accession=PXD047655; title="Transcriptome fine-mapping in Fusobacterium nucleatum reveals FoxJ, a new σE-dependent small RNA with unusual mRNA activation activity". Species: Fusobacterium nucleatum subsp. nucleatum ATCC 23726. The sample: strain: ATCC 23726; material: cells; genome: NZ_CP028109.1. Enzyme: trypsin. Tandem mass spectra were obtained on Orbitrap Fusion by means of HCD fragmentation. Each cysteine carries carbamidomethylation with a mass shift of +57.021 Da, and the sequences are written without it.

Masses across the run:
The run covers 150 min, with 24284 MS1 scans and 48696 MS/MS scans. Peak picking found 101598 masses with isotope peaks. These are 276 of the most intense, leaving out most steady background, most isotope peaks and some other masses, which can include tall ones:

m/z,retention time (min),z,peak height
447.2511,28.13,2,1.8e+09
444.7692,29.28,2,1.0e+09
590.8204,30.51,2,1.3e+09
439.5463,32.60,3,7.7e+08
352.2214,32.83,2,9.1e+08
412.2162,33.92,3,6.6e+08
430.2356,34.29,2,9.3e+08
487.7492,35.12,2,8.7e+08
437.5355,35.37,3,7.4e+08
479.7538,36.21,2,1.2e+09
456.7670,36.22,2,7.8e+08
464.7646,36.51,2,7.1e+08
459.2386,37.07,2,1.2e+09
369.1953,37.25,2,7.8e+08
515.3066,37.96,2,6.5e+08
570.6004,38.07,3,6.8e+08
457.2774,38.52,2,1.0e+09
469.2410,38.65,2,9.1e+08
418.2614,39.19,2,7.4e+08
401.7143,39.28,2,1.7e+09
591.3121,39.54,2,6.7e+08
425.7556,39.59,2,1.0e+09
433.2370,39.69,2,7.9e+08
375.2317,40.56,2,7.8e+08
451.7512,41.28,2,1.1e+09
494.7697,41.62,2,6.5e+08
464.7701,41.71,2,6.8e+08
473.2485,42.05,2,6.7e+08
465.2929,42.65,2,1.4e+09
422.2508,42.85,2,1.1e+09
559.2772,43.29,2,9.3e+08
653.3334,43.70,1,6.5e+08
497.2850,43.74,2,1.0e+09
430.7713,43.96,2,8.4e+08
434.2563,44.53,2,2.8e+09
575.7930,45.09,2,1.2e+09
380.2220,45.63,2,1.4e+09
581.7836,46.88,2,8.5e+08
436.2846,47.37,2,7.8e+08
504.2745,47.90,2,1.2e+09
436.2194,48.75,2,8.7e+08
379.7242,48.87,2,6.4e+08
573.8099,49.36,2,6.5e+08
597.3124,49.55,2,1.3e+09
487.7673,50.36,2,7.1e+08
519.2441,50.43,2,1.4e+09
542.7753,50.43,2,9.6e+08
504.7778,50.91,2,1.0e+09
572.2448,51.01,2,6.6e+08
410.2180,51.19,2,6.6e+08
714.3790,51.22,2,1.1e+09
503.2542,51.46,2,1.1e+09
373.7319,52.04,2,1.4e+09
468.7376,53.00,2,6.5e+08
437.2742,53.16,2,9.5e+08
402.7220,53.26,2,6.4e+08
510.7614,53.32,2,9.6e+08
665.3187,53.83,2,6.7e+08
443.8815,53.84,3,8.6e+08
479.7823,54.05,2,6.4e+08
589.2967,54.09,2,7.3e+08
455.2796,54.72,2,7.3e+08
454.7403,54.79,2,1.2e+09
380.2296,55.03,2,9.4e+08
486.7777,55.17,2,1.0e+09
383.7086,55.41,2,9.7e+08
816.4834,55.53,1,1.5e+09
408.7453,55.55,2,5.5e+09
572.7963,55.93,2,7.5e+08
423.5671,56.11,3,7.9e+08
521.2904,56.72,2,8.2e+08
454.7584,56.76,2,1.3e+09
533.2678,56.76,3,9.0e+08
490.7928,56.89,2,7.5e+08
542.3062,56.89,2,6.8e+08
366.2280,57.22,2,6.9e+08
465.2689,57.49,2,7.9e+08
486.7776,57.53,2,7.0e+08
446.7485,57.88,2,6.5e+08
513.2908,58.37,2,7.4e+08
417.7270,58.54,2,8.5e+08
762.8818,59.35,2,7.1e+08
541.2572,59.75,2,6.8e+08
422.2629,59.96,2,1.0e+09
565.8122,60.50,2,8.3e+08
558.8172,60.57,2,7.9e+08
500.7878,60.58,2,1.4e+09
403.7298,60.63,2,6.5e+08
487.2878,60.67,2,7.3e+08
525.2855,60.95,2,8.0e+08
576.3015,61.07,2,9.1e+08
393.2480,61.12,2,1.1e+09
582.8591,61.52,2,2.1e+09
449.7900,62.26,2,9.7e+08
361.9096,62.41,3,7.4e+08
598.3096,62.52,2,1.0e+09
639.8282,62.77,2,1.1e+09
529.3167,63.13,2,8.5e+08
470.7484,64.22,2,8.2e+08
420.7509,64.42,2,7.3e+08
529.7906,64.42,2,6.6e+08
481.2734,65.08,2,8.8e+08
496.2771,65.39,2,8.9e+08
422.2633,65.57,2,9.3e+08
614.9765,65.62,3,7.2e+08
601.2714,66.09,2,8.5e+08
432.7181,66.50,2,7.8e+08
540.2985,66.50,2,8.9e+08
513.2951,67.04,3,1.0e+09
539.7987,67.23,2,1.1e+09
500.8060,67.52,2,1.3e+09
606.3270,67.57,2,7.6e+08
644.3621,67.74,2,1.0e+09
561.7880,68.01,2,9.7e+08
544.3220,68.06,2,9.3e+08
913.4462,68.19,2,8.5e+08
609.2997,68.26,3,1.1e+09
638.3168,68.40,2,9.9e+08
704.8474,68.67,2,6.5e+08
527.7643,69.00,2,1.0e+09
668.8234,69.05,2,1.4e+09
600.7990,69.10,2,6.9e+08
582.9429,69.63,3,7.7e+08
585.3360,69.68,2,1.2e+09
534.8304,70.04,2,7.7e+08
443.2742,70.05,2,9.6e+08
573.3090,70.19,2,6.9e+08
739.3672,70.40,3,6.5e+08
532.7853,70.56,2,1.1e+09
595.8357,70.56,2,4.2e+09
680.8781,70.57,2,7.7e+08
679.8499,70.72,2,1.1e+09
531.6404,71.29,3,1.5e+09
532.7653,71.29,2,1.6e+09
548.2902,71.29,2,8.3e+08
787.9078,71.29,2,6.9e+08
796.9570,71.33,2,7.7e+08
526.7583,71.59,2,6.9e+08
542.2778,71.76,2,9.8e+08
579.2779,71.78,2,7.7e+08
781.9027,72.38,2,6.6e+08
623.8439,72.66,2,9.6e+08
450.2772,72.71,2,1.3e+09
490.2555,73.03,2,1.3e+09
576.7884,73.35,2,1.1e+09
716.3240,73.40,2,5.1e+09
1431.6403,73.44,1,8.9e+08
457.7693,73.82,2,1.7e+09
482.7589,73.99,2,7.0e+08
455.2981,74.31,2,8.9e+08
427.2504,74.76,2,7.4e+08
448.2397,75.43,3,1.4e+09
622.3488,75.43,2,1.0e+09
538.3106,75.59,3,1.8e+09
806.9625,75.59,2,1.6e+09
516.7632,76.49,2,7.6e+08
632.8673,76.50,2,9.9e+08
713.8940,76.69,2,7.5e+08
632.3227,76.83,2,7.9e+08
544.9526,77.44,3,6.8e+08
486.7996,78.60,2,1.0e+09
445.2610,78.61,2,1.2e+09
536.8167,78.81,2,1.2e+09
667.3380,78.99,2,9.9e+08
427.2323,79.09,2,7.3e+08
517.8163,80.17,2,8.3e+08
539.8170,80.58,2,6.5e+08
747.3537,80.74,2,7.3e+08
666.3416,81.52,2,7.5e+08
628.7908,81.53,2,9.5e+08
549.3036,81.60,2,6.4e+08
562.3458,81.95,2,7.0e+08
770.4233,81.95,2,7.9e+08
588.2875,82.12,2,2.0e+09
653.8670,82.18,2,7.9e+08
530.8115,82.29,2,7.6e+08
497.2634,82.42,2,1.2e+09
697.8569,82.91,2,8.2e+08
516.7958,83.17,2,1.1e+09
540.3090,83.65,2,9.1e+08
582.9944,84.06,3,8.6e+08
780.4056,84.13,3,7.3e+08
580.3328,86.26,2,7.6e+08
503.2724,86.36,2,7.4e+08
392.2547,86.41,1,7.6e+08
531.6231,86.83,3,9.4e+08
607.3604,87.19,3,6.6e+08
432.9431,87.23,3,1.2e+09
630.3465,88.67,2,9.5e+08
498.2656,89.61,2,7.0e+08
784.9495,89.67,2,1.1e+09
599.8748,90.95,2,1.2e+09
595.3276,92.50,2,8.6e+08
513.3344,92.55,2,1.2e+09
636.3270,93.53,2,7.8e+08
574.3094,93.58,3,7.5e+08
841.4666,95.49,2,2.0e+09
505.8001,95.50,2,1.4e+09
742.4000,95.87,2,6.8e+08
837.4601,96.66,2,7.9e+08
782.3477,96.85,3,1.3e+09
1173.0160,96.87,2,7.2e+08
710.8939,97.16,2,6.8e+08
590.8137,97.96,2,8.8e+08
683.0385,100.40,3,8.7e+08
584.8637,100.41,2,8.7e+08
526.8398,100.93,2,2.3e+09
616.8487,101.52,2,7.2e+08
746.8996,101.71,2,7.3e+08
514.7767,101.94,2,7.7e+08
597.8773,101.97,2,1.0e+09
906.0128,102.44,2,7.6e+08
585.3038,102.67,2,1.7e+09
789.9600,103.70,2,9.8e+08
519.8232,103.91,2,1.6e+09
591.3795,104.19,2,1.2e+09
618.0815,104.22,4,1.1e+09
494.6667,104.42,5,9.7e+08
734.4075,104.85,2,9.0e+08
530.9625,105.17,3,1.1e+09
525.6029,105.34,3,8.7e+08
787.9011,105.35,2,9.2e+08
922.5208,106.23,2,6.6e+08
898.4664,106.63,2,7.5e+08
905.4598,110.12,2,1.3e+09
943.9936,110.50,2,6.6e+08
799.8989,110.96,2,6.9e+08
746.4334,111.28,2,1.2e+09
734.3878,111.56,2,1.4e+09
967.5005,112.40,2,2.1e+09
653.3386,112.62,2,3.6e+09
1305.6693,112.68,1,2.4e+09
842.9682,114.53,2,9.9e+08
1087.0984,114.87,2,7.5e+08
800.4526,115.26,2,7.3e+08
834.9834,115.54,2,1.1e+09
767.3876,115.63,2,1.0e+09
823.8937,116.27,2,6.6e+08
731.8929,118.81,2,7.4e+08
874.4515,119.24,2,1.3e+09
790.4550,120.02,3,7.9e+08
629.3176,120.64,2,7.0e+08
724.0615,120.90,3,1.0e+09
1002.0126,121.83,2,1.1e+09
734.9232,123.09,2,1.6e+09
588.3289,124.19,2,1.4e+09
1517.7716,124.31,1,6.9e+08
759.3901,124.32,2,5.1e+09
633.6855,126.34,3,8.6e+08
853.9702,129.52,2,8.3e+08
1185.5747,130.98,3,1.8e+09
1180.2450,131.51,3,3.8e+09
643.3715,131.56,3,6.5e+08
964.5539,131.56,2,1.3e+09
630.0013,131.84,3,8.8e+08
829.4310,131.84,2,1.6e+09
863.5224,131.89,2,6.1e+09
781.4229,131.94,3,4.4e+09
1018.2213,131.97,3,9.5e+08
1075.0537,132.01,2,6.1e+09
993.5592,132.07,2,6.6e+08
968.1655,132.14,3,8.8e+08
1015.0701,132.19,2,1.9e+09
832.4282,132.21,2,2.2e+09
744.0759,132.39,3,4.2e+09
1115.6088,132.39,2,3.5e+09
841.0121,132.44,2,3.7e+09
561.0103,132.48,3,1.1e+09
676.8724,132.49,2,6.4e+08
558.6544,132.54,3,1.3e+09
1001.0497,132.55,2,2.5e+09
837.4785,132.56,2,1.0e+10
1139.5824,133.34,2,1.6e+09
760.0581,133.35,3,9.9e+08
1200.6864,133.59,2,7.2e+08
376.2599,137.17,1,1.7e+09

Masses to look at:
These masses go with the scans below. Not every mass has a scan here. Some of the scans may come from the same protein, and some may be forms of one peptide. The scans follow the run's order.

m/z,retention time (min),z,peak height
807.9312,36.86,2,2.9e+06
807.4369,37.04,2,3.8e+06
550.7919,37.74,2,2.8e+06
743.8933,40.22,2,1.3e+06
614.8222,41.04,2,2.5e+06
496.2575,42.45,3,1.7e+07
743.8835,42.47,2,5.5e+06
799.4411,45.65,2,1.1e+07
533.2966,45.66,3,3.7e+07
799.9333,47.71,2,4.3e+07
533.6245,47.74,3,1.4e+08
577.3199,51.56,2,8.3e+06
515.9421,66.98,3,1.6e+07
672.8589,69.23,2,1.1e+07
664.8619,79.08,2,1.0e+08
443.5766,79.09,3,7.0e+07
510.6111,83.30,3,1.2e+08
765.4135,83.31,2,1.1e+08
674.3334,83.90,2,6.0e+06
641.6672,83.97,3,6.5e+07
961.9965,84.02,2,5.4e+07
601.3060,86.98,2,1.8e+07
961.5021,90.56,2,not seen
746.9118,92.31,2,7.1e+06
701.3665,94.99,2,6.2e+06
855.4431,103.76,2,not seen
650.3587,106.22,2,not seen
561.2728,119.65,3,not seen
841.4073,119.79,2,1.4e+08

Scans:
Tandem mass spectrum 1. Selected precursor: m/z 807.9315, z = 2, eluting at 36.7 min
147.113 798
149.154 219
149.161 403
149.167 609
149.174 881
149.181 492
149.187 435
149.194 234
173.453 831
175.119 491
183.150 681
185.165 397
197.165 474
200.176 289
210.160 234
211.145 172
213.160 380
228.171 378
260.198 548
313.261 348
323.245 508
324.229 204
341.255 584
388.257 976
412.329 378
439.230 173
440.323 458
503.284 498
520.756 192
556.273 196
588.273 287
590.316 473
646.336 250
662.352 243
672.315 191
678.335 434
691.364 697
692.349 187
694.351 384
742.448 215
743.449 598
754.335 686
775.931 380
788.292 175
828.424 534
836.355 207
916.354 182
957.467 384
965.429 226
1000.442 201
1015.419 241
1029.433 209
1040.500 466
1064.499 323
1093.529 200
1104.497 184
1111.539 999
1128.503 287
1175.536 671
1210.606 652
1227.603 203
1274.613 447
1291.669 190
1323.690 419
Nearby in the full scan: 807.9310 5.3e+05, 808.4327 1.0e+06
Peptide call: KVIVAM[Oxidation]EHTSN[Deamidated]GAIK
Confidence: very high
Peak identities: y11-CH4SO = 1111.54; y4 = 388.26; y1 = 147.11; y7 = 691.36; y11 = 1175.54; y12-CH4SO = 1210.61; b3 = 341.26; y2 = 260.20; y8 = 828.42; b3-H2O = 323.25; y5 = 503.28; y6 = 590.32; y10-CH4SO = 1040.50; b4 = 440.32; y12 = 1274.61; b13++ = 678.34; y13-CH4SO = 1323.69; int. VI-CO = 185.17; y13++ = 694.35; y9 = 957.47; int. VI = 213.16; p-CH4SO++ = 775.93; a4 = 412.33; b2 = 228.17; a3 = 313.26; a2 = 200.18; y11++ = 588.27; y13-CH4SO++ = 662.35; b2-H2O = 210.16; b3-NH3 = 324.23; b11 = 1227.60; y11-CH4SO++ = 556.27; b13-CH4SO = 1291.67; y10 = 1104.50; b2-NH3 = 211.15

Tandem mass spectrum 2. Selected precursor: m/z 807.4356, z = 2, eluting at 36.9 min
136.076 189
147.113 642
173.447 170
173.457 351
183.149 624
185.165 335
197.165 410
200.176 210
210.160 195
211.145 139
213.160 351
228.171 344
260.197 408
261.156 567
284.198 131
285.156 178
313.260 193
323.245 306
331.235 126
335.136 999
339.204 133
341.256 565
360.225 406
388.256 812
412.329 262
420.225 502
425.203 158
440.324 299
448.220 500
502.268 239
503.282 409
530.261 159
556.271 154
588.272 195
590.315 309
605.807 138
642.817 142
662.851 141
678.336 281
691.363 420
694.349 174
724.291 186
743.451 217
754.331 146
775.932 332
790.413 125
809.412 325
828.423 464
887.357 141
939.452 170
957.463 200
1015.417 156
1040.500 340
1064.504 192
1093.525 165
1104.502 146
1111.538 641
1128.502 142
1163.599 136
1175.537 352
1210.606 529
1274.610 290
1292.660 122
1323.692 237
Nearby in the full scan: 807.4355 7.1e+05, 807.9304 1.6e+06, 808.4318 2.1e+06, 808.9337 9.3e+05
Compared with scan 1, the neutral mass is about 0.99 Da lighter. The peaks in common include that scan's b2, b3, b4, y1, y2 and y4.
Peptide call: KVIVAM[Oxidation]EHTSNGAIK
Confidence: very high
Peak identities: y4 = 388.26; y1 = 147.11; b3 = 341.26; y2 = 260.20; b2 = 228.17; b3-H2O = 323.25; b4 = 440.32; a4 = 412.33; a2 = 200.18; b2-H2O = 210.16; a3 = 313.26; y9-NH3 = 939.45; b2-NH3 = 211.15; int. IVA = 284.20; y3 = 331.24

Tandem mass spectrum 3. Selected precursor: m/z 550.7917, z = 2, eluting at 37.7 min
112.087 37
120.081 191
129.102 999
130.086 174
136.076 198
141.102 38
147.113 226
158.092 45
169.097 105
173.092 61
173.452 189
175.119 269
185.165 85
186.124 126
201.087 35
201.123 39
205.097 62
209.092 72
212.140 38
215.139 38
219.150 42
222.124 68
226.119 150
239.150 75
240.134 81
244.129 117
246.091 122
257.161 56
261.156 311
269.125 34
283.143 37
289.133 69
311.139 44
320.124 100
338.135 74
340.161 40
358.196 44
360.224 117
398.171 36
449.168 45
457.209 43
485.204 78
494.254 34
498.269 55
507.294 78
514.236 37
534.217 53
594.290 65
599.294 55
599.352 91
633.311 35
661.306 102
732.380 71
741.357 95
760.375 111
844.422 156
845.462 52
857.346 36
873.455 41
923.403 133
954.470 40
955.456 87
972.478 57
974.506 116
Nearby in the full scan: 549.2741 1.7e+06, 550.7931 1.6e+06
Peptide call: KQSSYFVNK
Confidence: very high
Peak identities: y1-H2O = 129.10; y2 = 261.16; y1 = 147.11; Y immonium = 136.08; F immonium = 120.08; y1-NH3 = 130.09; y7 = 844.42; y2-NH3 = 244.13; y3 = 360.22; int. SSY-H2O = 320.12; b6 = 741.36; y8-NH3 = 955.46; b2-NH3 = 240.13; y4 = 507.29; int. SSYF = 485.20; b2-H2O = 239.15; int. SSY = 338.14; b5-NH3++ = 289.13; b5 = 594.29; y8 = 972.48; b2 = 257.16; b8 = 954.47; int. SYF = 398.17

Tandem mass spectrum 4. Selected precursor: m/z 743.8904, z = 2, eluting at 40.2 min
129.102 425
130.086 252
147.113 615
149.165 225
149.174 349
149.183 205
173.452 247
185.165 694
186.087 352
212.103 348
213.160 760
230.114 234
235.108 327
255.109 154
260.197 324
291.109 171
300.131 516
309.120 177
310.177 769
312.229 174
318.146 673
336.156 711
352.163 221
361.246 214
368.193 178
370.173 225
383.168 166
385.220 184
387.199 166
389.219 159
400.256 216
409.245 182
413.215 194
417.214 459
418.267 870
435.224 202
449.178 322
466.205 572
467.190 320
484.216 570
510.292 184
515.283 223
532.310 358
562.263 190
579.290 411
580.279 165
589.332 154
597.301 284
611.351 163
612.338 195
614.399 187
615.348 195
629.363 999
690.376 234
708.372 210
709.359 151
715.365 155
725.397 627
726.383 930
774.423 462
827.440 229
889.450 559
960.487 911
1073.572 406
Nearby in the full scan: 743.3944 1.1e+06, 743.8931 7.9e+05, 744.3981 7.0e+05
Peptide call: VIVAM[Oxidation]EHTSNGAIK selected as M+1
Confidence: very high
Peak identities: b2 = 213.16; a2 = 185.17; y1 = 147.11; y1-H2O = 129.10; y2 = 260.20; y1-NH3 = 130.09; y7 = 690.38; y8 = 827.44; b3 = 312.23; y6 = 589.33

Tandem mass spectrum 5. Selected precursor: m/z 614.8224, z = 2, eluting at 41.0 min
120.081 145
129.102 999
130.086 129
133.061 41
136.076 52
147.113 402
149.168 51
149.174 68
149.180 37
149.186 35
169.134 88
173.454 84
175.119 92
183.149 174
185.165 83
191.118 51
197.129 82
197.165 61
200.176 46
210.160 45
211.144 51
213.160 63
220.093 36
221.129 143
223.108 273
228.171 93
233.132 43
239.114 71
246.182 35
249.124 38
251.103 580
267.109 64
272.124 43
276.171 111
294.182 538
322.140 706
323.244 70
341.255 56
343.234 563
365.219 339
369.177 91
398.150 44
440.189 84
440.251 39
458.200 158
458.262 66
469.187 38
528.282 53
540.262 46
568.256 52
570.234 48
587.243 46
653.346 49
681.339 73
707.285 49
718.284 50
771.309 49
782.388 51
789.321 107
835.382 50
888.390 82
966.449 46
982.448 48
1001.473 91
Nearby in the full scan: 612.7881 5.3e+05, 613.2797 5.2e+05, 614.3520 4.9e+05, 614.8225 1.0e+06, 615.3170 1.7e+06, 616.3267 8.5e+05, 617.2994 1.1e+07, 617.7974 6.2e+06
Against scan 1, the neutral mass is about 386.22 Da lighter. Recurring here: scan 1's b2 and b3. Shifted by that mass: scan 1's y10 to 718.28 (y6 here), y11 to 789.32 (y7 here), y12 to 888.39 (y8 here).
Peptide call: KVIVAMEHTSN
Confidence: high
Peak identities: y4 = 458.20; y7 = 789.32; b2 = 228.17; y9 = 1001.47; y4-H2O = 440.19; y8 = 888.39; b3-H2O = 323.24; b3 = 341.26; b2-NH3 = 211.14; y6 = 718.28; y7-H2O = 771.31; a2 = 200.18; y5 = 587.24; b2-H2O = 210.16; y1 = 133.06; y2 = 220.09

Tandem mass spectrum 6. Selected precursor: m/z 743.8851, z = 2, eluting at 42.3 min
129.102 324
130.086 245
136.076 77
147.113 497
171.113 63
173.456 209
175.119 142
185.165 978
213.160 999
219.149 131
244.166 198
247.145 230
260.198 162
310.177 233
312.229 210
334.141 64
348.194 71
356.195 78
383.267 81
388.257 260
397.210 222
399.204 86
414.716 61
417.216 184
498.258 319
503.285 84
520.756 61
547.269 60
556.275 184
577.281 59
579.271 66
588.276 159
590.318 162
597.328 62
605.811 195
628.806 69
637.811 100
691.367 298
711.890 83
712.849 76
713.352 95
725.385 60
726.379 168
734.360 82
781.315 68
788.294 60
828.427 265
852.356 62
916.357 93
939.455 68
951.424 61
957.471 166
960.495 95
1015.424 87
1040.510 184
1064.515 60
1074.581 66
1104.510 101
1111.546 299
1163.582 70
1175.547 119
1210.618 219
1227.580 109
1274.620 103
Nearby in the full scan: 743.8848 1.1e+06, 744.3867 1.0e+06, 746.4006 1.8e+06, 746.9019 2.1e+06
Compared with scan 1, this peptide measures about 128.09 Da lighter. The peaks in common include scan 1's y6, y7, y8, y9, y10, y11, y11++ and y12. Shifted by that mass: that scan's b3 to 213.16 (b2 here), b4 to 312.23 (b3 here).
Peptide call: VIVAM[Oxidation]EHTSN[Deamidated]GAIK
Confidence: very high
Peak identities: b2 = 213.16; a2 = 185.17; y1 = 147.11; y1-H2O = 129.10; y11-CH4SO = 1111.55; y7 = 691.37; y8 = 828.43; y4 = 388.26; y1-NH3 = 130.09; y12-CH4SO = 1210.62; b3 = 312.23; y12-CH4SO++ = 605.81; y11-CH4SO++ = 556.28; y10-CH4SO = 1040.51; y9 = 957.47; y2 = 260.20; y6 = 590.32; y11++ = 588.28; y11 = 1175.55; b12 = 1227.58; y12 = 1274.62; y10 = 1104.51; y12++ = 637.81; y5 = 503.29; p-CH4SO++ = 711.89; b4 = 383.27; b12-CH4SO = 1163.58; y12-H2O++ = 628.81; y9-H2O = 939.46; y11-H2O++ = 579.27; int. VA = 171.11; y8++ = 414.72

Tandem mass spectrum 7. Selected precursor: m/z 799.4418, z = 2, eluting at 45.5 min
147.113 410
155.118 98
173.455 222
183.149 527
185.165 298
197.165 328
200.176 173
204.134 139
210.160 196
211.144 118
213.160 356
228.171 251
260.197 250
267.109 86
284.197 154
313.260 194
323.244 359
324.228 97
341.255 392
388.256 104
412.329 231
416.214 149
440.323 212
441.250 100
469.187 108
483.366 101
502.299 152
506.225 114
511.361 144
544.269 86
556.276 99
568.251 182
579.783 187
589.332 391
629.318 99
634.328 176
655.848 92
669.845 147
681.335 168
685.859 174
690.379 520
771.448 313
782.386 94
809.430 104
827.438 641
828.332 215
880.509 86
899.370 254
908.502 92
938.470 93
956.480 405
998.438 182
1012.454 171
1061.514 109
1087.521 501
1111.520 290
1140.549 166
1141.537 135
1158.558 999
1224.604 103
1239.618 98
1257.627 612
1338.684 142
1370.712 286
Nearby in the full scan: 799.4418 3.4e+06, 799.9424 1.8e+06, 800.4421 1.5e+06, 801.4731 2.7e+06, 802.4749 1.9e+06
Against scan 2, this peptide measures about 15.99 Da lighter. The peaks in common include that scan's b2, b3, b4, y1, y2 and y4.
Peptide call: KVIVAMEHTSNGAIK
Confidence: very high
Peak identities: y11 = 1158.56; y8 = 827.44; y12 = 1257.63; y7 = 690.38; y10 = 1087.52; y1 = 147.11; y9 = 956.48; b3 = 341.26; y6 = 589.33; b3-H2O = 323.24; int. VI = 213.16; b7 = 771.45; int. VI-CO = 185.17; y13 = 1370.71; b2 = 228.17; y2 = 260.20; a4 = 412.33; b4 = 440.32; b2-H2O = 210.16; a3 = 313.26; y11++ = 579.78; b12++ = 634.33; y13++ = 685.86; a2 = 200.18; y11-H2O = 1140.55; int. IVA = 284.20; y5 = 502.30; b13++ = 669.85; b5 = 511.36; b13 = 1338.68; y11-NH3 = 1141.54; b2-NH3 = 211.14; int. AMEH = 469.19; y4 = 388.26; y8-H2O = 809.43; a5 = 483.37; y12++ = 629.32; y12-H2O = 1239.62; b3-NH3 = 324.23; y9-H2O = 938.47; b8 = 908.50; int. EH = 267.11; a8 = 880.51; y10++ = 544.27

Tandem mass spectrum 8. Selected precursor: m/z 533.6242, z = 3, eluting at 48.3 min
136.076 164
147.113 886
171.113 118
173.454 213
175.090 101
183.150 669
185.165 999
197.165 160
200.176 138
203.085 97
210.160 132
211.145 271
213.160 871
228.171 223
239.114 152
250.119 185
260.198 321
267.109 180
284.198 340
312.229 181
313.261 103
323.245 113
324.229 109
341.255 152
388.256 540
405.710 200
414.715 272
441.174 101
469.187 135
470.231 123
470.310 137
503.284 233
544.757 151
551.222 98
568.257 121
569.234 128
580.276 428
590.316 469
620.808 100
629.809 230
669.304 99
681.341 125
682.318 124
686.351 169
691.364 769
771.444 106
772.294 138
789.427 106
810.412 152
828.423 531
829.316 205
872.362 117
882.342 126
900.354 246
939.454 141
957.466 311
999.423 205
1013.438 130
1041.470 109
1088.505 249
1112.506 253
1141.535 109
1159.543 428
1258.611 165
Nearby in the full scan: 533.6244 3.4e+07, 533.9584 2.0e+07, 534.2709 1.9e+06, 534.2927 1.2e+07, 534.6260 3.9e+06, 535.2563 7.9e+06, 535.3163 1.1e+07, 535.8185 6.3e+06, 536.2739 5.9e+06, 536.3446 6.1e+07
Against scan 7, this peptide measures about 0.98 Da heavier. Recurring here: that scan's b2, b3, b7, y1, y2 and y4. Shifted by that mass: that scan's y5 to 503.28, y6 to 590.32, y7 to 691.36, y8 to 828.42, y9 to 957.47.
Peptide call: KVIVAMEHTSN[Deamidated]GAIK
Confidence: very high
Peak identities: int. VI-CO = 185.17; y1 = 147.11; int. VI = 213.16; y7 = 691.36; y4 = 388.26; y8 = 828.42; y6 = 590.32; y11++ = 580.28; y11 = 1159.54; int. IVA = 284.20; y2 = 260.20; y9 = 957.47; y8++ = 414.72; b2-NH3 = 211.15; y10 = 1088.51; y5 = 503.28; y12++ = 629.81; b2 = 228.17; y8-H2O++ = 405.71; int. VIV = 312.23; int. EH = 267.11; y13++ = 686.35; y12 = 1258.61; b3 = 341.26; y8-H2O = 810.41; int. HT = 239.11; y10++ = 544.76; y9-H2O = 939.45; a2 = 200.18; int. AMEH = 469.19; b2-H2O = 210.16; y9-H2O++ = 470.23; int. VA = 171.11; b3-H2O = 323.25; y11-H2O = 1141.54; b3-NH3 = 324.23; b7 = 771.44; a3 = 313.26; int. HTSN[Deamidated] = 441.17; int. AM-CO = 175.09; y12-H2O++ = 620.81; int. AM = 203.09

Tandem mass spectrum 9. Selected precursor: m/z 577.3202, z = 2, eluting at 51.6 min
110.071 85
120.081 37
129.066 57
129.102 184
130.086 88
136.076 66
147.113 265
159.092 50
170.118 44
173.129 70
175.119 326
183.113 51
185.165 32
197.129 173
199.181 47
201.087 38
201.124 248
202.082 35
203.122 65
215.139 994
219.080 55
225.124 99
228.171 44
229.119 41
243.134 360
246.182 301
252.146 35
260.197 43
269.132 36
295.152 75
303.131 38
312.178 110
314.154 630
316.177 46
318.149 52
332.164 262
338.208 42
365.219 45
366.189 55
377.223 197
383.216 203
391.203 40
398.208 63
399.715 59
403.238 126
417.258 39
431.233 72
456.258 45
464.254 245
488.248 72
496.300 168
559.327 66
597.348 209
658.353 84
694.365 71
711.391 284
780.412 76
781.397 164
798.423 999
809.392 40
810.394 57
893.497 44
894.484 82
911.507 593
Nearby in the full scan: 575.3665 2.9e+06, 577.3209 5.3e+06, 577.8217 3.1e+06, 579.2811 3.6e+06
Peptide call: EIISNTLAHR
Confidence: very high
Peak identities: y7 = 798.42; a2 = 215.14; y8 = 911.51; b2 = 243.13; y1 = 175.12; y6 = 711.39; int. IS = 201.12; y5 = 597.35; y3 = 383.22; y4 = 496.30; y7-NH3 = 781.40; y2 = 312.18; b2-H2O = 225.12; H immonium = 110.07; y8-NH3 = 894.48; y7-H2O = 780.41; y2-NH3 = 295.15; y6-NH3 = 694.37; int. IS-CO = 173.13; y7++ = 399.72; y3-NH3 = 366.19; int. IS-H2O = 183.11; y8++ = 456.26; y8-H2O = 893.50; b3-H2O = 338.21; y7-NH3++ = 391.20; int. SNT = 303.13; int. SN = 202.08

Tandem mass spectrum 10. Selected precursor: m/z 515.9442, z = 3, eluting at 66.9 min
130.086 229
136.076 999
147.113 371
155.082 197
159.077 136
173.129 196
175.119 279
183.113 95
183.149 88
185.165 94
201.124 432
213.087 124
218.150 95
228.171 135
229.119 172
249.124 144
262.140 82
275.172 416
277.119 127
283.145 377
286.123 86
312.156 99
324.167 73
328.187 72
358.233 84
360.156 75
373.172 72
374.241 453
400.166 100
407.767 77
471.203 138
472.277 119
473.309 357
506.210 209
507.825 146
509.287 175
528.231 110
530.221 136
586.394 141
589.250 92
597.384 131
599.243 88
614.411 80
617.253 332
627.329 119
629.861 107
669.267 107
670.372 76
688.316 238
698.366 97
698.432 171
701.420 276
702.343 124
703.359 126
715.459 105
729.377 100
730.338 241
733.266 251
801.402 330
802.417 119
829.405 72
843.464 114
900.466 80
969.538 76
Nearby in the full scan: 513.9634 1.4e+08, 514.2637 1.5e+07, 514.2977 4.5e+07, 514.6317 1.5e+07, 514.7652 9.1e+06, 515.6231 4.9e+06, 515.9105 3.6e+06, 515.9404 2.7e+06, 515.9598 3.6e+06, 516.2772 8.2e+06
Peptide call: KVPGMGGAM[Oxidation]DLVVGAK
Confidence: very high
Peak identities: y4 = 374.24; y2-NH3 = 201.12; y3 = 275.17; y1 = 147.11; y5 = 473.31; y7 = 701.42; y1-NH3 = 130.09; y6 = 586.39; int. PGMGGA = 471.20; b2 = 228.17; b7 = 627.33; int. PGMGG = 400.17; b8 = 698.37; y2 = 218.15; b4-NH3++ = 183.11; int. PGM = 286.12; y11-CH4SO = 969.54; a8 = 670.37; int. DLV = 328.19

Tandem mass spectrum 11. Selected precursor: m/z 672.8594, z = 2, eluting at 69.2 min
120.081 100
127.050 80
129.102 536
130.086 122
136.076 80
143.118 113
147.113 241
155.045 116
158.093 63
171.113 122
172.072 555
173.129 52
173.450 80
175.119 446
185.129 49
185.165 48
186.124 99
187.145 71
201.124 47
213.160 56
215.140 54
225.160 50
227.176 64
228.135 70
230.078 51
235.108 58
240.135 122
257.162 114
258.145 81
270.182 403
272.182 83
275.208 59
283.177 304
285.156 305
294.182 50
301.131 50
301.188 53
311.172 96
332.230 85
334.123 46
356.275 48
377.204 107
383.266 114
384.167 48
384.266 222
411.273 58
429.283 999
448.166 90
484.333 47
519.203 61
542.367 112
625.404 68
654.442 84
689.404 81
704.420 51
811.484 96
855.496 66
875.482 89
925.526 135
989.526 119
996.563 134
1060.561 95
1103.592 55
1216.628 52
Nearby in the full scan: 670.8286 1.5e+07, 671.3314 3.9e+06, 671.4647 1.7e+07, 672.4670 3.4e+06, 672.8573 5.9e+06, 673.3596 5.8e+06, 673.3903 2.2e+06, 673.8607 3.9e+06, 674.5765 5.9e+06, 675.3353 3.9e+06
Peptide call: GNLANWM[Oxidation]IPGKK
Confidence: very high
Peak identities: y4 = 429.28; b2 = 172.07; y1-H2O = 129.10; b3 = 285.16; int. PGK = 283.18; y1 = 147.11; y8-CH4SO = 925.53; y9-CH4SO = 996.56; y1-NH3 = 130.09; y8 = 989.53; b2-NH3 = 155.05; a3 = 257.16; y5 = 542.37; y7-CH4SO = 811.48; y9 = 1060.56; int. NWM[Oxidation] = 448.17; y7 = 875.48; y3 = 332.23; y6 = 689.40; y6-CH4SO = 625.40; int. ANWM[Oxidation] = 519.20; y2 = 275.21; y4-H2O = 411.27
Likely also present: KLDNGITLITEK [z=2] - y3 = 377.20; y6 = 704.42; b8 = 855.50; y10 = 1103.59

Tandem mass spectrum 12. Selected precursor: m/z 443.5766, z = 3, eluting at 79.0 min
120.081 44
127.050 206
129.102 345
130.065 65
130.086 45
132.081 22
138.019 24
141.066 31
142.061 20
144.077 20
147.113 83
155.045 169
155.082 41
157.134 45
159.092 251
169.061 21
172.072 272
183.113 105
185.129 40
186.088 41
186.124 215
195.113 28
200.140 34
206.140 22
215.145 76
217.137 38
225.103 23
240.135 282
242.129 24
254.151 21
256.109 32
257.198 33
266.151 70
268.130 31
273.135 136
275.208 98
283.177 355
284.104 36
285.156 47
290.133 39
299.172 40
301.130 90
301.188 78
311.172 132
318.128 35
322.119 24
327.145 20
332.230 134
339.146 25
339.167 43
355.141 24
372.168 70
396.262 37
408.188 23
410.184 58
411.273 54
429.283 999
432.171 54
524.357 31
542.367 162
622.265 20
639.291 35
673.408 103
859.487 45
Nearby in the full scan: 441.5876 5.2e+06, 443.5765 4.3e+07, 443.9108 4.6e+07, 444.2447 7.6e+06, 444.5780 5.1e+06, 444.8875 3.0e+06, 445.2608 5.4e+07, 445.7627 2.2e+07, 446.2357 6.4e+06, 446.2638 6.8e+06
Compared with scan 11, this peptide measures about 16.00 Da lighter. The peaks in common include scan 11's b2, b3, y1, y2, y3, y4 and y5. Shifted by that mass: that scan's y6 to 673.41, y7 to 859.49.
Peptide call: GNLANWMIPGKK
Confidence: very high
Peak identities: y4 = 429.28; int. PGK = 283.18; y1-H2O = 129.10; b2 = 172.07; W immonium = 159.09; int. GK = 186.12; b2-NH3 = 155.05; y5 = 542.37; int. NW-CO = 273.14; y3 = 332.23; y6 = 673.41; y2 = 275.21; int. NW = 301.13; y1 = 147.11; y4++ = 215.15; int. ANW = 372.17; y4-H2O = 411.27; int. NWM = 432.17; b3 = 285.16; y1-NH3 = 130.09; y7 = 859.49; int. LA-CO = 157.13; b4-NH3 = 339.17; int. PG = 155.08; int. AN = 186.09; int. LA = 185.13; int. NLA = 299.17; int. WM-CO = 290.13; int. IPGK = 396.26; int. WM = 318.13; b6-NH3 = 639.29; y2-H2O = 257.20; b3-NH3 = 268.13; a2 = 144.08

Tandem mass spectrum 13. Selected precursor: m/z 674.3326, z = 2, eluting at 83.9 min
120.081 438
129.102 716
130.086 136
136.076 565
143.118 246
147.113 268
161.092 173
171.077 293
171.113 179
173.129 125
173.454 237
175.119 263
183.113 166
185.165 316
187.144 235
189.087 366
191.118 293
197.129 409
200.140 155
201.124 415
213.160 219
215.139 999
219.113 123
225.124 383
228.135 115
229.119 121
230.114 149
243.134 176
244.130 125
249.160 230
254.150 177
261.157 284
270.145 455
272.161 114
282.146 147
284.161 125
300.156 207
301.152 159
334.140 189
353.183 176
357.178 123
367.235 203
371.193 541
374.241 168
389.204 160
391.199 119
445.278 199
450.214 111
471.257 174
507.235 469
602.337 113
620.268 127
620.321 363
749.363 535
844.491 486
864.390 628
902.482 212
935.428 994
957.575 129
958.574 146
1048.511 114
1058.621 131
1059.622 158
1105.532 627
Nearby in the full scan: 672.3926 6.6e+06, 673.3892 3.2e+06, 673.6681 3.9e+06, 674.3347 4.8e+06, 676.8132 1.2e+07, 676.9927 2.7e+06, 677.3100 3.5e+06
Peptide call: EIGLADELGSGMR
Confidence: very high
Peak identities: a2 = 215.14; y9 = 935.43; y8 = 864.39; y11 = 1105.53; y7 = 749.36; y5 = 507.24; b2-H2O = 225.12; y6 = 620.32; y1 = 175.12; b3 = 300.16; b2 = 243.13; b3-H2O = 282.15; int. GLAD = 357.18; a3 = 272.16; y10 = 1048.51; y4 = 450.21
Likely also present: STVTIGLTQALNK [z=2] - y1 = 147.11; b2 = 189.09; y2 = 261.16; y3 = 374.24; b4 = 389.20; y4 = 445.28; y8 = 844.49; y9 = 957.58; y10 = 1058.62

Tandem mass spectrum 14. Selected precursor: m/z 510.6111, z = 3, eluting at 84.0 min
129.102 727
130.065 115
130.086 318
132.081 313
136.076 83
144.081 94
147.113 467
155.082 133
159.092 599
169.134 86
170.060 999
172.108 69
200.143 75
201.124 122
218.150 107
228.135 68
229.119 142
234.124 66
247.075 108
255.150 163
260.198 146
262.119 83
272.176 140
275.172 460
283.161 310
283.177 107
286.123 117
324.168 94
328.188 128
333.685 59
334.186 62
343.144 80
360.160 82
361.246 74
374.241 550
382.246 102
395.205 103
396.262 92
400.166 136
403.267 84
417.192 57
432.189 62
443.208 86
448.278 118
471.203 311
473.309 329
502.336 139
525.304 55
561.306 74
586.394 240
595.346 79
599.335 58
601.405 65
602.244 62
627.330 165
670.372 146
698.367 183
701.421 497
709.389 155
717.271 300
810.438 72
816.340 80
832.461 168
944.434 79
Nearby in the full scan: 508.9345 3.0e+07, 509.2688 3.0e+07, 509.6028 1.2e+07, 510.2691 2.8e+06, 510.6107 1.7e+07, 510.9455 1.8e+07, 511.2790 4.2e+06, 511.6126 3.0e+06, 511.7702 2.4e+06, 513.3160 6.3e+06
Against scan 10, this peptide measures about 16.00 Da lighter. The peaks in common include scan 10's b8, y1, y2, y3, y4, y5, y6 and y7.
Peptide call: KVPGMGGAMDLVVGAK
Confidence: very high
Peak identities: y1-H2O = 129.10; y4 = 374.24; y7 = 701.42; y1 = 147.11; y3 = 275.17; y5 = 473.31; y1-NH3 = 130.09; int. PGMGGA = 471.20; y6 = 586.39; b8 = 698.37; y8 = 832.46; b7 = 627.33; a8 = 670.37; int. PGMGG = 400.17; int. DLV = 328.19; y2-NH3 = 201.12; int. PGM = 286.12; y2 = 218.15; b4 = 382.25; int. MDL = 360.16; int. PGMG = 343.14; b10 = 944.43; int. VGA = 228.14; a7 = 599.34

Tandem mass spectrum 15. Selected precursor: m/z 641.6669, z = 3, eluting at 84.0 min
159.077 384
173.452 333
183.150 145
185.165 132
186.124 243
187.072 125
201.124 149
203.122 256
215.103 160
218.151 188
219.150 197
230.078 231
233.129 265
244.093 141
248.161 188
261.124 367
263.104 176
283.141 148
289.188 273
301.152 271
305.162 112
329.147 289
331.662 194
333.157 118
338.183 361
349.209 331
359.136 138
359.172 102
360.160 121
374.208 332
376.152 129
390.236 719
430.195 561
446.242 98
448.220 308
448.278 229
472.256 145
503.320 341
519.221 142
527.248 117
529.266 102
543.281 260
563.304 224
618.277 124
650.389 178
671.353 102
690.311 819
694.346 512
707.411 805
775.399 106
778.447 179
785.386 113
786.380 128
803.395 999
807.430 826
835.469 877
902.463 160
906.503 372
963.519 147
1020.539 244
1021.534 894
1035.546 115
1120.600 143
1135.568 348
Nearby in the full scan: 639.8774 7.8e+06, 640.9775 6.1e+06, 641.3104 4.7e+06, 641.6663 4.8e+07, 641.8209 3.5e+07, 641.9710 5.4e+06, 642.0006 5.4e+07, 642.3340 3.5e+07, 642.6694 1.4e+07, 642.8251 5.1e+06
Peptide call: GKEDPYLVN[Deamidated]AGAGFITAAK
Confidence: very high
Peak identities: b7 = 803.40; y11 = 1021.53; y9 = 835.47; b6 = 690.31; y7 = 707.41; y4 = 390.24; b4 = 430.20; int. N[Deamidated]A-CO = 159.08; y10 = 906.50; int. PY = 261.12; y5 = 503.32; int. PYL = 374.21; y3 = 289.19; int. PY-CO = 233.13; b2 = 186.12; y2 = 218.15; y8 = 778.45; y6 = 650.39; int. VN[Deamidated] = 215.10; b8 = 902.46; y2-NH3 = 201.12; y12 = 1120.60; int. N[Deamidated]AG = 244.09; int. DPY = 376.15; int. N[Deamidated]A = 187.07; int. GAGF = 333.16; b5 = 527.25; b7-H2O = 785.39; a7 = 775.40

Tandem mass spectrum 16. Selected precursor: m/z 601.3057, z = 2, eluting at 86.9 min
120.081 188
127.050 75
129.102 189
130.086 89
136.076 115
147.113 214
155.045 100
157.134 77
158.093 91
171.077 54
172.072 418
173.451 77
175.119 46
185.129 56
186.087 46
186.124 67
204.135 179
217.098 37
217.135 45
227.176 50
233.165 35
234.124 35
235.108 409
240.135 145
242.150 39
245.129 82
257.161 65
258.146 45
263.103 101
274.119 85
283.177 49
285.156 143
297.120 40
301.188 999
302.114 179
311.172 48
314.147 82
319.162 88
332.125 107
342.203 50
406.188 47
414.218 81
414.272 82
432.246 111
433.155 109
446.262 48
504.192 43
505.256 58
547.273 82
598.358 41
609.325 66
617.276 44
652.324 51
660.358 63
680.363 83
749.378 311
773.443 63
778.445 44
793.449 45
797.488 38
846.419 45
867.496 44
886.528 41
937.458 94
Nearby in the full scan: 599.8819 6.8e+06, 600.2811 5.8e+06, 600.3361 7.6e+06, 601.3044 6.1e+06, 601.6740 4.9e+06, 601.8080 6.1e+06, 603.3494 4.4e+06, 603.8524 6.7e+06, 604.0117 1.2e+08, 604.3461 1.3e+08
Against scan 12, the neutral mass is about 127.11 Da lighter. Recurring here: scan 12's b2, b3 and y1.
Peptide call: GNLAN[Deamidated]WMIPGK
Confidence: high
Peak identities: y3 = 301.19; b2 = 172.07; y1 = 147.11; y1-H2O = 129.10; y2 = 204.14; b3 = 285.16; int. N[Deamidated]WM = 433.16; b2-NH3 = 155.05; y1-NH3 = 130.09; y4 = 414.27; y2-H2O = 186.12; a3 = 257.16; y3-H2O = 283.18; y7 = 846.42; int. AN[Deamidated]WM = 504.19

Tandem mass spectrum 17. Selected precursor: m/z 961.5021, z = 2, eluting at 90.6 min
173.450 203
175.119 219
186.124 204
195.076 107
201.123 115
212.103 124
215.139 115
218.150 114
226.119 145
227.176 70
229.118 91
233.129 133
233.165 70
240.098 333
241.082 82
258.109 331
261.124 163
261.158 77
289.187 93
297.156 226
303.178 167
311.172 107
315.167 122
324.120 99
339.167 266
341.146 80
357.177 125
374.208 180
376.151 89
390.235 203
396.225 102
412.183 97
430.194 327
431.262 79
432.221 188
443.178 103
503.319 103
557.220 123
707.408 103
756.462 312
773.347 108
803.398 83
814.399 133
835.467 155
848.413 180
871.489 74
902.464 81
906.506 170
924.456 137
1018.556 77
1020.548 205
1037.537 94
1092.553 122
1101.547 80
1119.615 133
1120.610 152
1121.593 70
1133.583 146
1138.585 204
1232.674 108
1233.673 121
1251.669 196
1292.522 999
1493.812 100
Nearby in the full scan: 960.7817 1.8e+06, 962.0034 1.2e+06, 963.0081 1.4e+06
Against scan 15, the neutral mass is about 0.99 Da lighter. The peaks in common include scan 15's b8, y2, y3, y4, y5, y7, y9 and y10. Shifted by that mass: that scan's y11 to 1020.55, y12 to 1119.62.
Peptide call: GKEDPYLVNAGAGFITAAK
Confidence: very high
Peak identities: b4 = 430.19; b3-H2O = 297.16; y11 = 1020.55; b2 = 186.12; y4 = 390.24; int. PYL = 374.21; y10 = 906.51; y9 = 835.47; y12 13C = 1120.61; y12 = 1119.62; b3 = 315.17; y2-NH3 = 201.12; y2 = 218.15; y7 = 707.41; y5 = 503.32; b4-H2O = 412.18; y3 = 289.19; int. DPY = 376.15; b7 = 803.40; b8 = 902.46

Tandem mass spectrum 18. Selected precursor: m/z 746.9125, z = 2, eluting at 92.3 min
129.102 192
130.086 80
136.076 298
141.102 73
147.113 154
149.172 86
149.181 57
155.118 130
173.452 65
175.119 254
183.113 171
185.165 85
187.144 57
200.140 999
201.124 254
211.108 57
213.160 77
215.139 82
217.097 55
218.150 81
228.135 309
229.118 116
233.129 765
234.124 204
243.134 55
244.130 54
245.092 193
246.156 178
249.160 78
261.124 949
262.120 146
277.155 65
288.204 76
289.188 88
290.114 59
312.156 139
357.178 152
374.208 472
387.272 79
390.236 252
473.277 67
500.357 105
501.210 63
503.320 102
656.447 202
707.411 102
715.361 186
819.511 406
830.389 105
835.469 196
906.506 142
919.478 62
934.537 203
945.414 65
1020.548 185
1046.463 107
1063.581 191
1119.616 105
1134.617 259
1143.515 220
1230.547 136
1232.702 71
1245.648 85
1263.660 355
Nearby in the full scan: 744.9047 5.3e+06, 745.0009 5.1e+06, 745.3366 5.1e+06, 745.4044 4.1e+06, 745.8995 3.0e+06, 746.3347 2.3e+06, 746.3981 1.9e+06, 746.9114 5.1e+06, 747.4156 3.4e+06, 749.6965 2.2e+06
Compared with scan 17, this peptide measures about 429.18 Da lighter. Recurring here: scan 17's y3, y4, y5, y7, y9, y10, y11 and y12. Shifted by that mass: scan 17's b8 to 473.28 (b4 here).
Peptide call: PYLVNAGAGFITAAK
Confidence: very high
Peak identities: y2-H2O = 200.14; b2 = 261.12; a2 = 233.13; b3 = 374.21; Y immonium = 136.08; y2-NH3 = 201.12; y4 = 390.24; y9 = 835.47; y1-H2O = 129.10; y11 = 1020.55; y1 = 147.11; y10 = 906.51; y12 = 1119.62; y7 = 707.41; y5 = 503.32; y3 = 289.19; y2 = 218.15; y1-NH3 = 130.09; y13 = 1232.70; b4 = 473.28; int. TAA = 244.13

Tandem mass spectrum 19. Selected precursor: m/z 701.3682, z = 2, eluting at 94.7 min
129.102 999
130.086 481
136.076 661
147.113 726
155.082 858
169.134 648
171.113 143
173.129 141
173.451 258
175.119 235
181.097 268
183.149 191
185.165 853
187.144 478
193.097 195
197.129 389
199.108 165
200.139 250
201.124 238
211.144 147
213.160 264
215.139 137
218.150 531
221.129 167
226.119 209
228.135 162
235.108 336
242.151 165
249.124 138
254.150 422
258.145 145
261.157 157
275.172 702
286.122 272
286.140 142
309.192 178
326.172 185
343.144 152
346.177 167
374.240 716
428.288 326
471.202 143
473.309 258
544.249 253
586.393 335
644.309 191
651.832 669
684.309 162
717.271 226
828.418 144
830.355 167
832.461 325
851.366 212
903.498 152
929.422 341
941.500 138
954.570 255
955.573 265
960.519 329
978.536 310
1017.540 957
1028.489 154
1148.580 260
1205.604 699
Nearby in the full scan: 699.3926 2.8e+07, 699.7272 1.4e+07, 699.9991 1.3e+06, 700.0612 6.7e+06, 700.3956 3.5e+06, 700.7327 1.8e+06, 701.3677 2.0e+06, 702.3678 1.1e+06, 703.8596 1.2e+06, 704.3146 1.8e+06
Compared with scan 14, the neutral mass is about 128.09 Da lighter. Shared peaks include scan 14's y1, y2, y3, y4, y5, y6 and y8. Shifted by that mass: scan 14's b4 to 254.15 (b3 here).
Peptide call: VPGMGGAMDLVVGAK
Confidence: very high
Peak identities: y1-H2O = 129.10; y11 = 1017.54; int. PG = 155.08; int. LV-CO = 185.17; y1 = 147.11; y4 = 374.24; y3 = 275.17; y13 = 1205.60; y14++ = 651.83; a2 = 169.13; y2 = 218.15; y1-NH3 = 130.09; b3 = 254.15; b2 = 197.13; b10 = 929.42; y6 = 586.39; y10 = 960.52; y8 = 832.46; int. PGM = 286.12; int. LV = 213.16; y12 = 1148.58; y5 = 473.31; y2-H2O = 200.14; y2-NH3 = 201.12; int. VGA = 228.14; b11 = 1028.49; y9 = 903.50; int. PGMG = 343.14; y3-NH3 = 258.15; int. PGMGGA = 471.20

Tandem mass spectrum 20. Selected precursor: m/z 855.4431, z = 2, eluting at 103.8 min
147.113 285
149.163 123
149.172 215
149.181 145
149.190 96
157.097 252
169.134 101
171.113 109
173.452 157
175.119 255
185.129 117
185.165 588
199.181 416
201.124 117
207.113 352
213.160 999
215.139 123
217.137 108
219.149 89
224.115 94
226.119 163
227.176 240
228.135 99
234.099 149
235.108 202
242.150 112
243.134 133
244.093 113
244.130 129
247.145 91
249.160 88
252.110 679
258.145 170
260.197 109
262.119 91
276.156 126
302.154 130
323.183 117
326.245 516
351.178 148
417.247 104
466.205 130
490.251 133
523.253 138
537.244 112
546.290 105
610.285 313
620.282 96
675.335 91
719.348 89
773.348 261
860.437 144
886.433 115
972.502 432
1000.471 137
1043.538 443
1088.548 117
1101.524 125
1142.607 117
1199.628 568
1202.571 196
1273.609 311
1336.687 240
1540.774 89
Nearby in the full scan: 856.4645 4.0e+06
Peptide call: GGHVDATVLGALEVDEK
Confidence: very high
Peak identities: b3 = 252.11; y1 = 147.11; y2-H2O = 258.15; b3-H2O = 234.10; b4 = 351.18; y8 = 860.44; y4 = 490.25; b5 = 466.21; y2 = 276.16; a4 = 323.18; b6 = 537.24; b7-H2O = 620.28; a3 = 224.12; b8-H2O = 719.35
Likely also present: GVSFMENVCGFHGVAPTVEELER [z=3] - b2 = 157.10; y1 = 175.12; b3 = 244.13; y3 = 417.25; y4 = 546.29; y5 = 675.34; y8 = 972.50; y9 = 1043.54; y10 = 1142.61; y11 = 1199.63; y12 = 1336.69; y14 = 1540.77

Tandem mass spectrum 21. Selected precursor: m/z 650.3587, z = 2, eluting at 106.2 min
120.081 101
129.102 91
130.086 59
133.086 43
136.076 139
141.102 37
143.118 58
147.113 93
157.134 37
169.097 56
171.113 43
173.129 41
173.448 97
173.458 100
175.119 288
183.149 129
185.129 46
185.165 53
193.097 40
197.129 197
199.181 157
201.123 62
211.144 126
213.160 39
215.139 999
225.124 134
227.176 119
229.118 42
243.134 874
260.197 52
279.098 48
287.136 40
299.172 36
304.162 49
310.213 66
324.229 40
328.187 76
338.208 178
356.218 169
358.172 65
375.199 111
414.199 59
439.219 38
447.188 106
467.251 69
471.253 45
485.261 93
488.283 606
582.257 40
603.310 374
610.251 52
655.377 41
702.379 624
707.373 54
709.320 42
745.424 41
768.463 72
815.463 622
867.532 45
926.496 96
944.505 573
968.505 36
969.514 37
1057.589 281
Peptide call: ELLEIVDLAER
Confidence: high
Peak identities: a2 = 215.14; b2 = 243.13; y6 = 702.38; y7 = 815.46; y4 = 488.28; y8 = 944.51; y5 = 603.31; y1 = 175.12; y9 = 1057.59; b3-H2O = 338.21; b3 = 356.22; int. LL-CO = 199.18; b2-H2O = 225.12; int. LL = 227.18; y3 = 375.20; y8-H2O = 926.50; b4 = 485.26; int. IVD = 328.19; b4-H2O = 467.25; y3-NH3 = 358.17; int. DL-CO = 201.12; int. IV-CO = 185.17; y2 = 304.16; int. LA = 185.13; y4-NH3 = 471.25; int. DL = 229.12; y2-NH3 = 287.14; int. IV = 213.16; int. LA-CO = 157.13
Likely also present: KILDQGLVLPAYDYVLK [z=3] - y1 = 147.11; y2 = 260.20; b6 = 655.38; b7 = 768.46; b8 = 867.53; y8 = 968.51

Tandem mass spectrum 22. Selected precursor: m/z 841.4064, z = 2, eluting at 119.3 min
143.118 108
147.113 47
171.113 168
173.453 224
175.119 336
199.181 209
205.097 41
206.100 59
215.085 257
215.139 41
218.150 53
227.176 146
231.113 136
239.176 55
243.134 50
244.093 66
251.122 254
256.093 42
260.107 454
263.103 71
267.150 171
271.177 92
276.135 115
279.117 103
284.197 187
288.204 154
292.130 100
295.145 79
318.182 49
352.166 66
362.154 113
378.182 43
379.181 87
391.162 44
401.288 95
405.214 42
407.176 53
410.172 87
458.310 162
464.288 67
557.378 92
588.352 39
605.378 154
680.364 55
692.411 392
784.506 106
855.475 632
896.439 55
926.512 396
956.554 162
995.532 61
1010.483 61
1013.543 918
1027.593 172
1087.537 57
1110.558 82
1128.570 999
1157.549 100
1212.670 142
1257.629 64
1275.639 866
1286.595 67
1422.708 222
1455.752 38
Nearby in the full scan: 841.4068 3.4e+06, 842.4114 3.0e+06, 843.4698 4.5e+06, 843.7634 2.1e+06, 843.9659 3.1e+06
Peptide call: GAMFFDSAYSFGIIR
Confidence: very high
Peak identities: y10 = 1128.57; y9 = 1013.54; y11 = 1275.64; y7 = 855.48; b3 = 260.11; y8 = 926.51; y6 = 692.41; y1 = 175.12; int. MF-CO = 251.12; y12 = 1422.71; int. II-CO = 199.18; int. GII = 284.20; int. FF-CO = 267.15; int. GI = 171.11; y4 = 458.31; y2 = 288.20; y5 = 605.38; int. II = 227.18; int. GI-CO = 143.12; int. MF = 279.12; int. SFG = 292.13; y3 = 401.29; y2-NH3 = 271.18; a4 = 379.18; int. FFD = 410.17; y10-H2O = 1110.56; int. FF = 295.15; int. FD = 263.10; y11-H2O = 1257.63; y9-H2O = 995.53; b4 = 407.18; int. FGI = 318.18; int. SFGI = 405.21; int. FG = 205.10; y5-NH3 = 588.35

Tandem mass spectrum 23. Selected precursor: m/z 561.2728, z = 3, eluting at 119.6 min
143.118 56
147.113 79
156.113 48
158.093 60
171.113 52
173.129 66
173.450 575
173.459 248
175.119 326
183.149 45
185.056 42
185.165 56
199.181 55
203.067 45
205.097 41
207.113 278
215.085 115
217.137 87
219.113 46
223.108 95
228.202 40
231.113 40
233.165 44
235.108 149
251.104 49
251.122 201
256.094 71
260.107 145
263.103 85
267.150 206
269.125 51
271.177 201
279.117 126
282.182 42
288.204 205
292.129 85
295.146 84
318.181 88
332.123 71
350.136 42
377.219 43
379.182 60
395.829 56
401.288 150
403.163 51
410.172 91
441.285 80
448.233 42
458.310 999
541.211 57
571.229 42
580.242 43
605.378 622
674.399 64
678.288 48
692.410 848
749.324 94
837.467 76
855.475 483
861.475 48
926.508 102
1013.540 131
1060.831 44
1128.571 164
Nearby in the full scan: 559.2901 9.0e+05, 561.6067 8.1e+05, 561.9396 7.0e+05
The same neutral mass as scan 22, in a different charge state and at about the same time. The peaks in common include scan 22's y3, y4, y5, y6, y7, y8, y9 and y10.
Peptide call: GAMFFDSAYSFGIIR
Confidence: very high
Peak identities: y4 = 458.31; y6 = 692.41; y5 = 605.38; y7 = 855.48; y1 = 175.12; int. AY-CO = 207.11; int. FF-CO = 267.15; y2 = 288.20; y2-NH3 = 271.18; int. MF-CO = 251.12; y10 = 1128.57; y3 = 401.29; int. AY = 235.11; b3 = 260.11; y9 = 1013.54; int. MF = 279.12; y8 = 926.51; int. YS-CO = 223.11; int. FFD = 410.17; int. FGI = 318.18; int. SFG = 292.13; int. FD = 263.10; int. FF = 295.15; y4-NH3 = 441.29; y7-H2O = 837.47; int. FDS-H2O = 332.12; y6-H2O = 674.40; y1-NH3 = 158.09; int. MFFD = 541.21; int. GI-CO = 143.12; int. GI = 171.11; int. YS = 251.10; int. DS = 203.07; int. FDS = 350.14; int. DS-H2O = 185.06; int. FG = 205.10

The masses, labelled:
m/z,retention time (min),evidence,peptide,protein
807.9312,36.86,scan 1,KVIVAM[Oxidation]EHTSN[Deamidated]GAIK,dxnH2
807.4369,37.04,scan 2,KVIVAM[Oxidation]EHTSNGAIK,dxnH2
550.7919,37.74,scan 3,KQSSYFVNK,Divergent AAA domain protein (D5RC36)
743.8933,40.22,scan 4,VIVAM[Oxidation]EHTSNGAIK selected as M+1,dxnH2
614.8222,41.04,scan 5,KVIVAMEHTSN,dxnH2
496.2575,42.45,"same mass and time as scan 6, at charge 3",VIVAM[Oxidation]EHTSN[Deamidated]GAIK,dxnH2
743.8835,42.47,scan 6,VIVAM[Oxidation]EHTSN[Deamidated]GAIK,dxnH2
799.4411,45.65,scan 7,KVIVAMEHTSNGAIK,dxnH2
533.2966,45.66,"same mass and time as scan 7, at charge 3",KVIVAMEHTSNGAIK,dxnH2
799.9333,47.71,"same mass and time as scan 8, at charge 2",KVIVAMEHTSN[Deamidated]GAIK,dxnH2
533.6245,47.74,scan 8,KVIVAMEHTSN[Deamidated]GAIK,dxnH2
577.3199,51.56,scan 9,EIISNTLAHR,Divergent AAA domain protein (D5RC36)
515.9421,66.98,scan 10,KVPGMGGAM[Oxidation]DLVVGAK,dxnH2
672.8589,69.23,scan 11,GNLANWM[Oxidation]IPGKK,dxnH2
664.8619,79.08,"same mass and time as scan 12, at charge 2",GNLANWMIPGKK,dxnH2
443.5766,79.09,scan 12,GNLANWMIPGKK,dxnH2
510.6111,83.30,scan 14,KVPGMGGAMDLVVGAK,dxnH2
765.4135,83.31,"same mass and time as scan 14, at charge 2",KVPGMGGAMDLVVGAK,dxnH2
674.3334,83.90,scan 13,EIGLADELGSGMR,Divergent AAA domain protein (D5RC36)
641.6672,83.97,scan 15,GKEDPYLVN[Deamidated]AGAGFITAAK,dxnH2
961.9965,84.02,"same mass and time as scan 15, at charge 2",GKEDPYLVN[Deamidated]AGAGFITAAK,dxnH2
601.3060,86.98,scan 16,GNLAN[Deamidated]WMIPGK,dxnH2
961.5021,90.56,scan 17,GKEDPYLVNAGAGFITAAK,dxnH2
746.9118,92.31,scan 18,PYLVNAGAGFITAAK,dxnH2
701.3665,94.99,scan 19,VPGMGGAMDLVVGAK,dxnH2
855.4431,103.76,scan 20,GGHVDATVLGALEVDEK,dxnH2
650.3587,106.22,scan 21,ELLEIVDLAER,lolD
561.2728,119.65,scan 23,GAMFFDSAYSFGIIR,dxnH2
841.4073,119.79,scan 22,GAMFFDSAYSFGIIR,dxnH2

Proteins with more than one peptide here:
- Scans 1, 2, 4, 5, 6, 7, 8, 10, 11, 12, 14, 15, 16, 17, 18, 19, 20, 22 and 23: 11 peptides of 3-oxoacid CoA-transferase, B subunit (dxnH2, D5RCS1). These scans cover residues 63-155 of its 217 residues.
- Scans 3, 9 and 13: 3 peptides of Divergent AAA domain protein (HMPREF0397_0771, D5RC36). These scans cover residues 142-150, 288-297 and 348-360 of its 477 residues.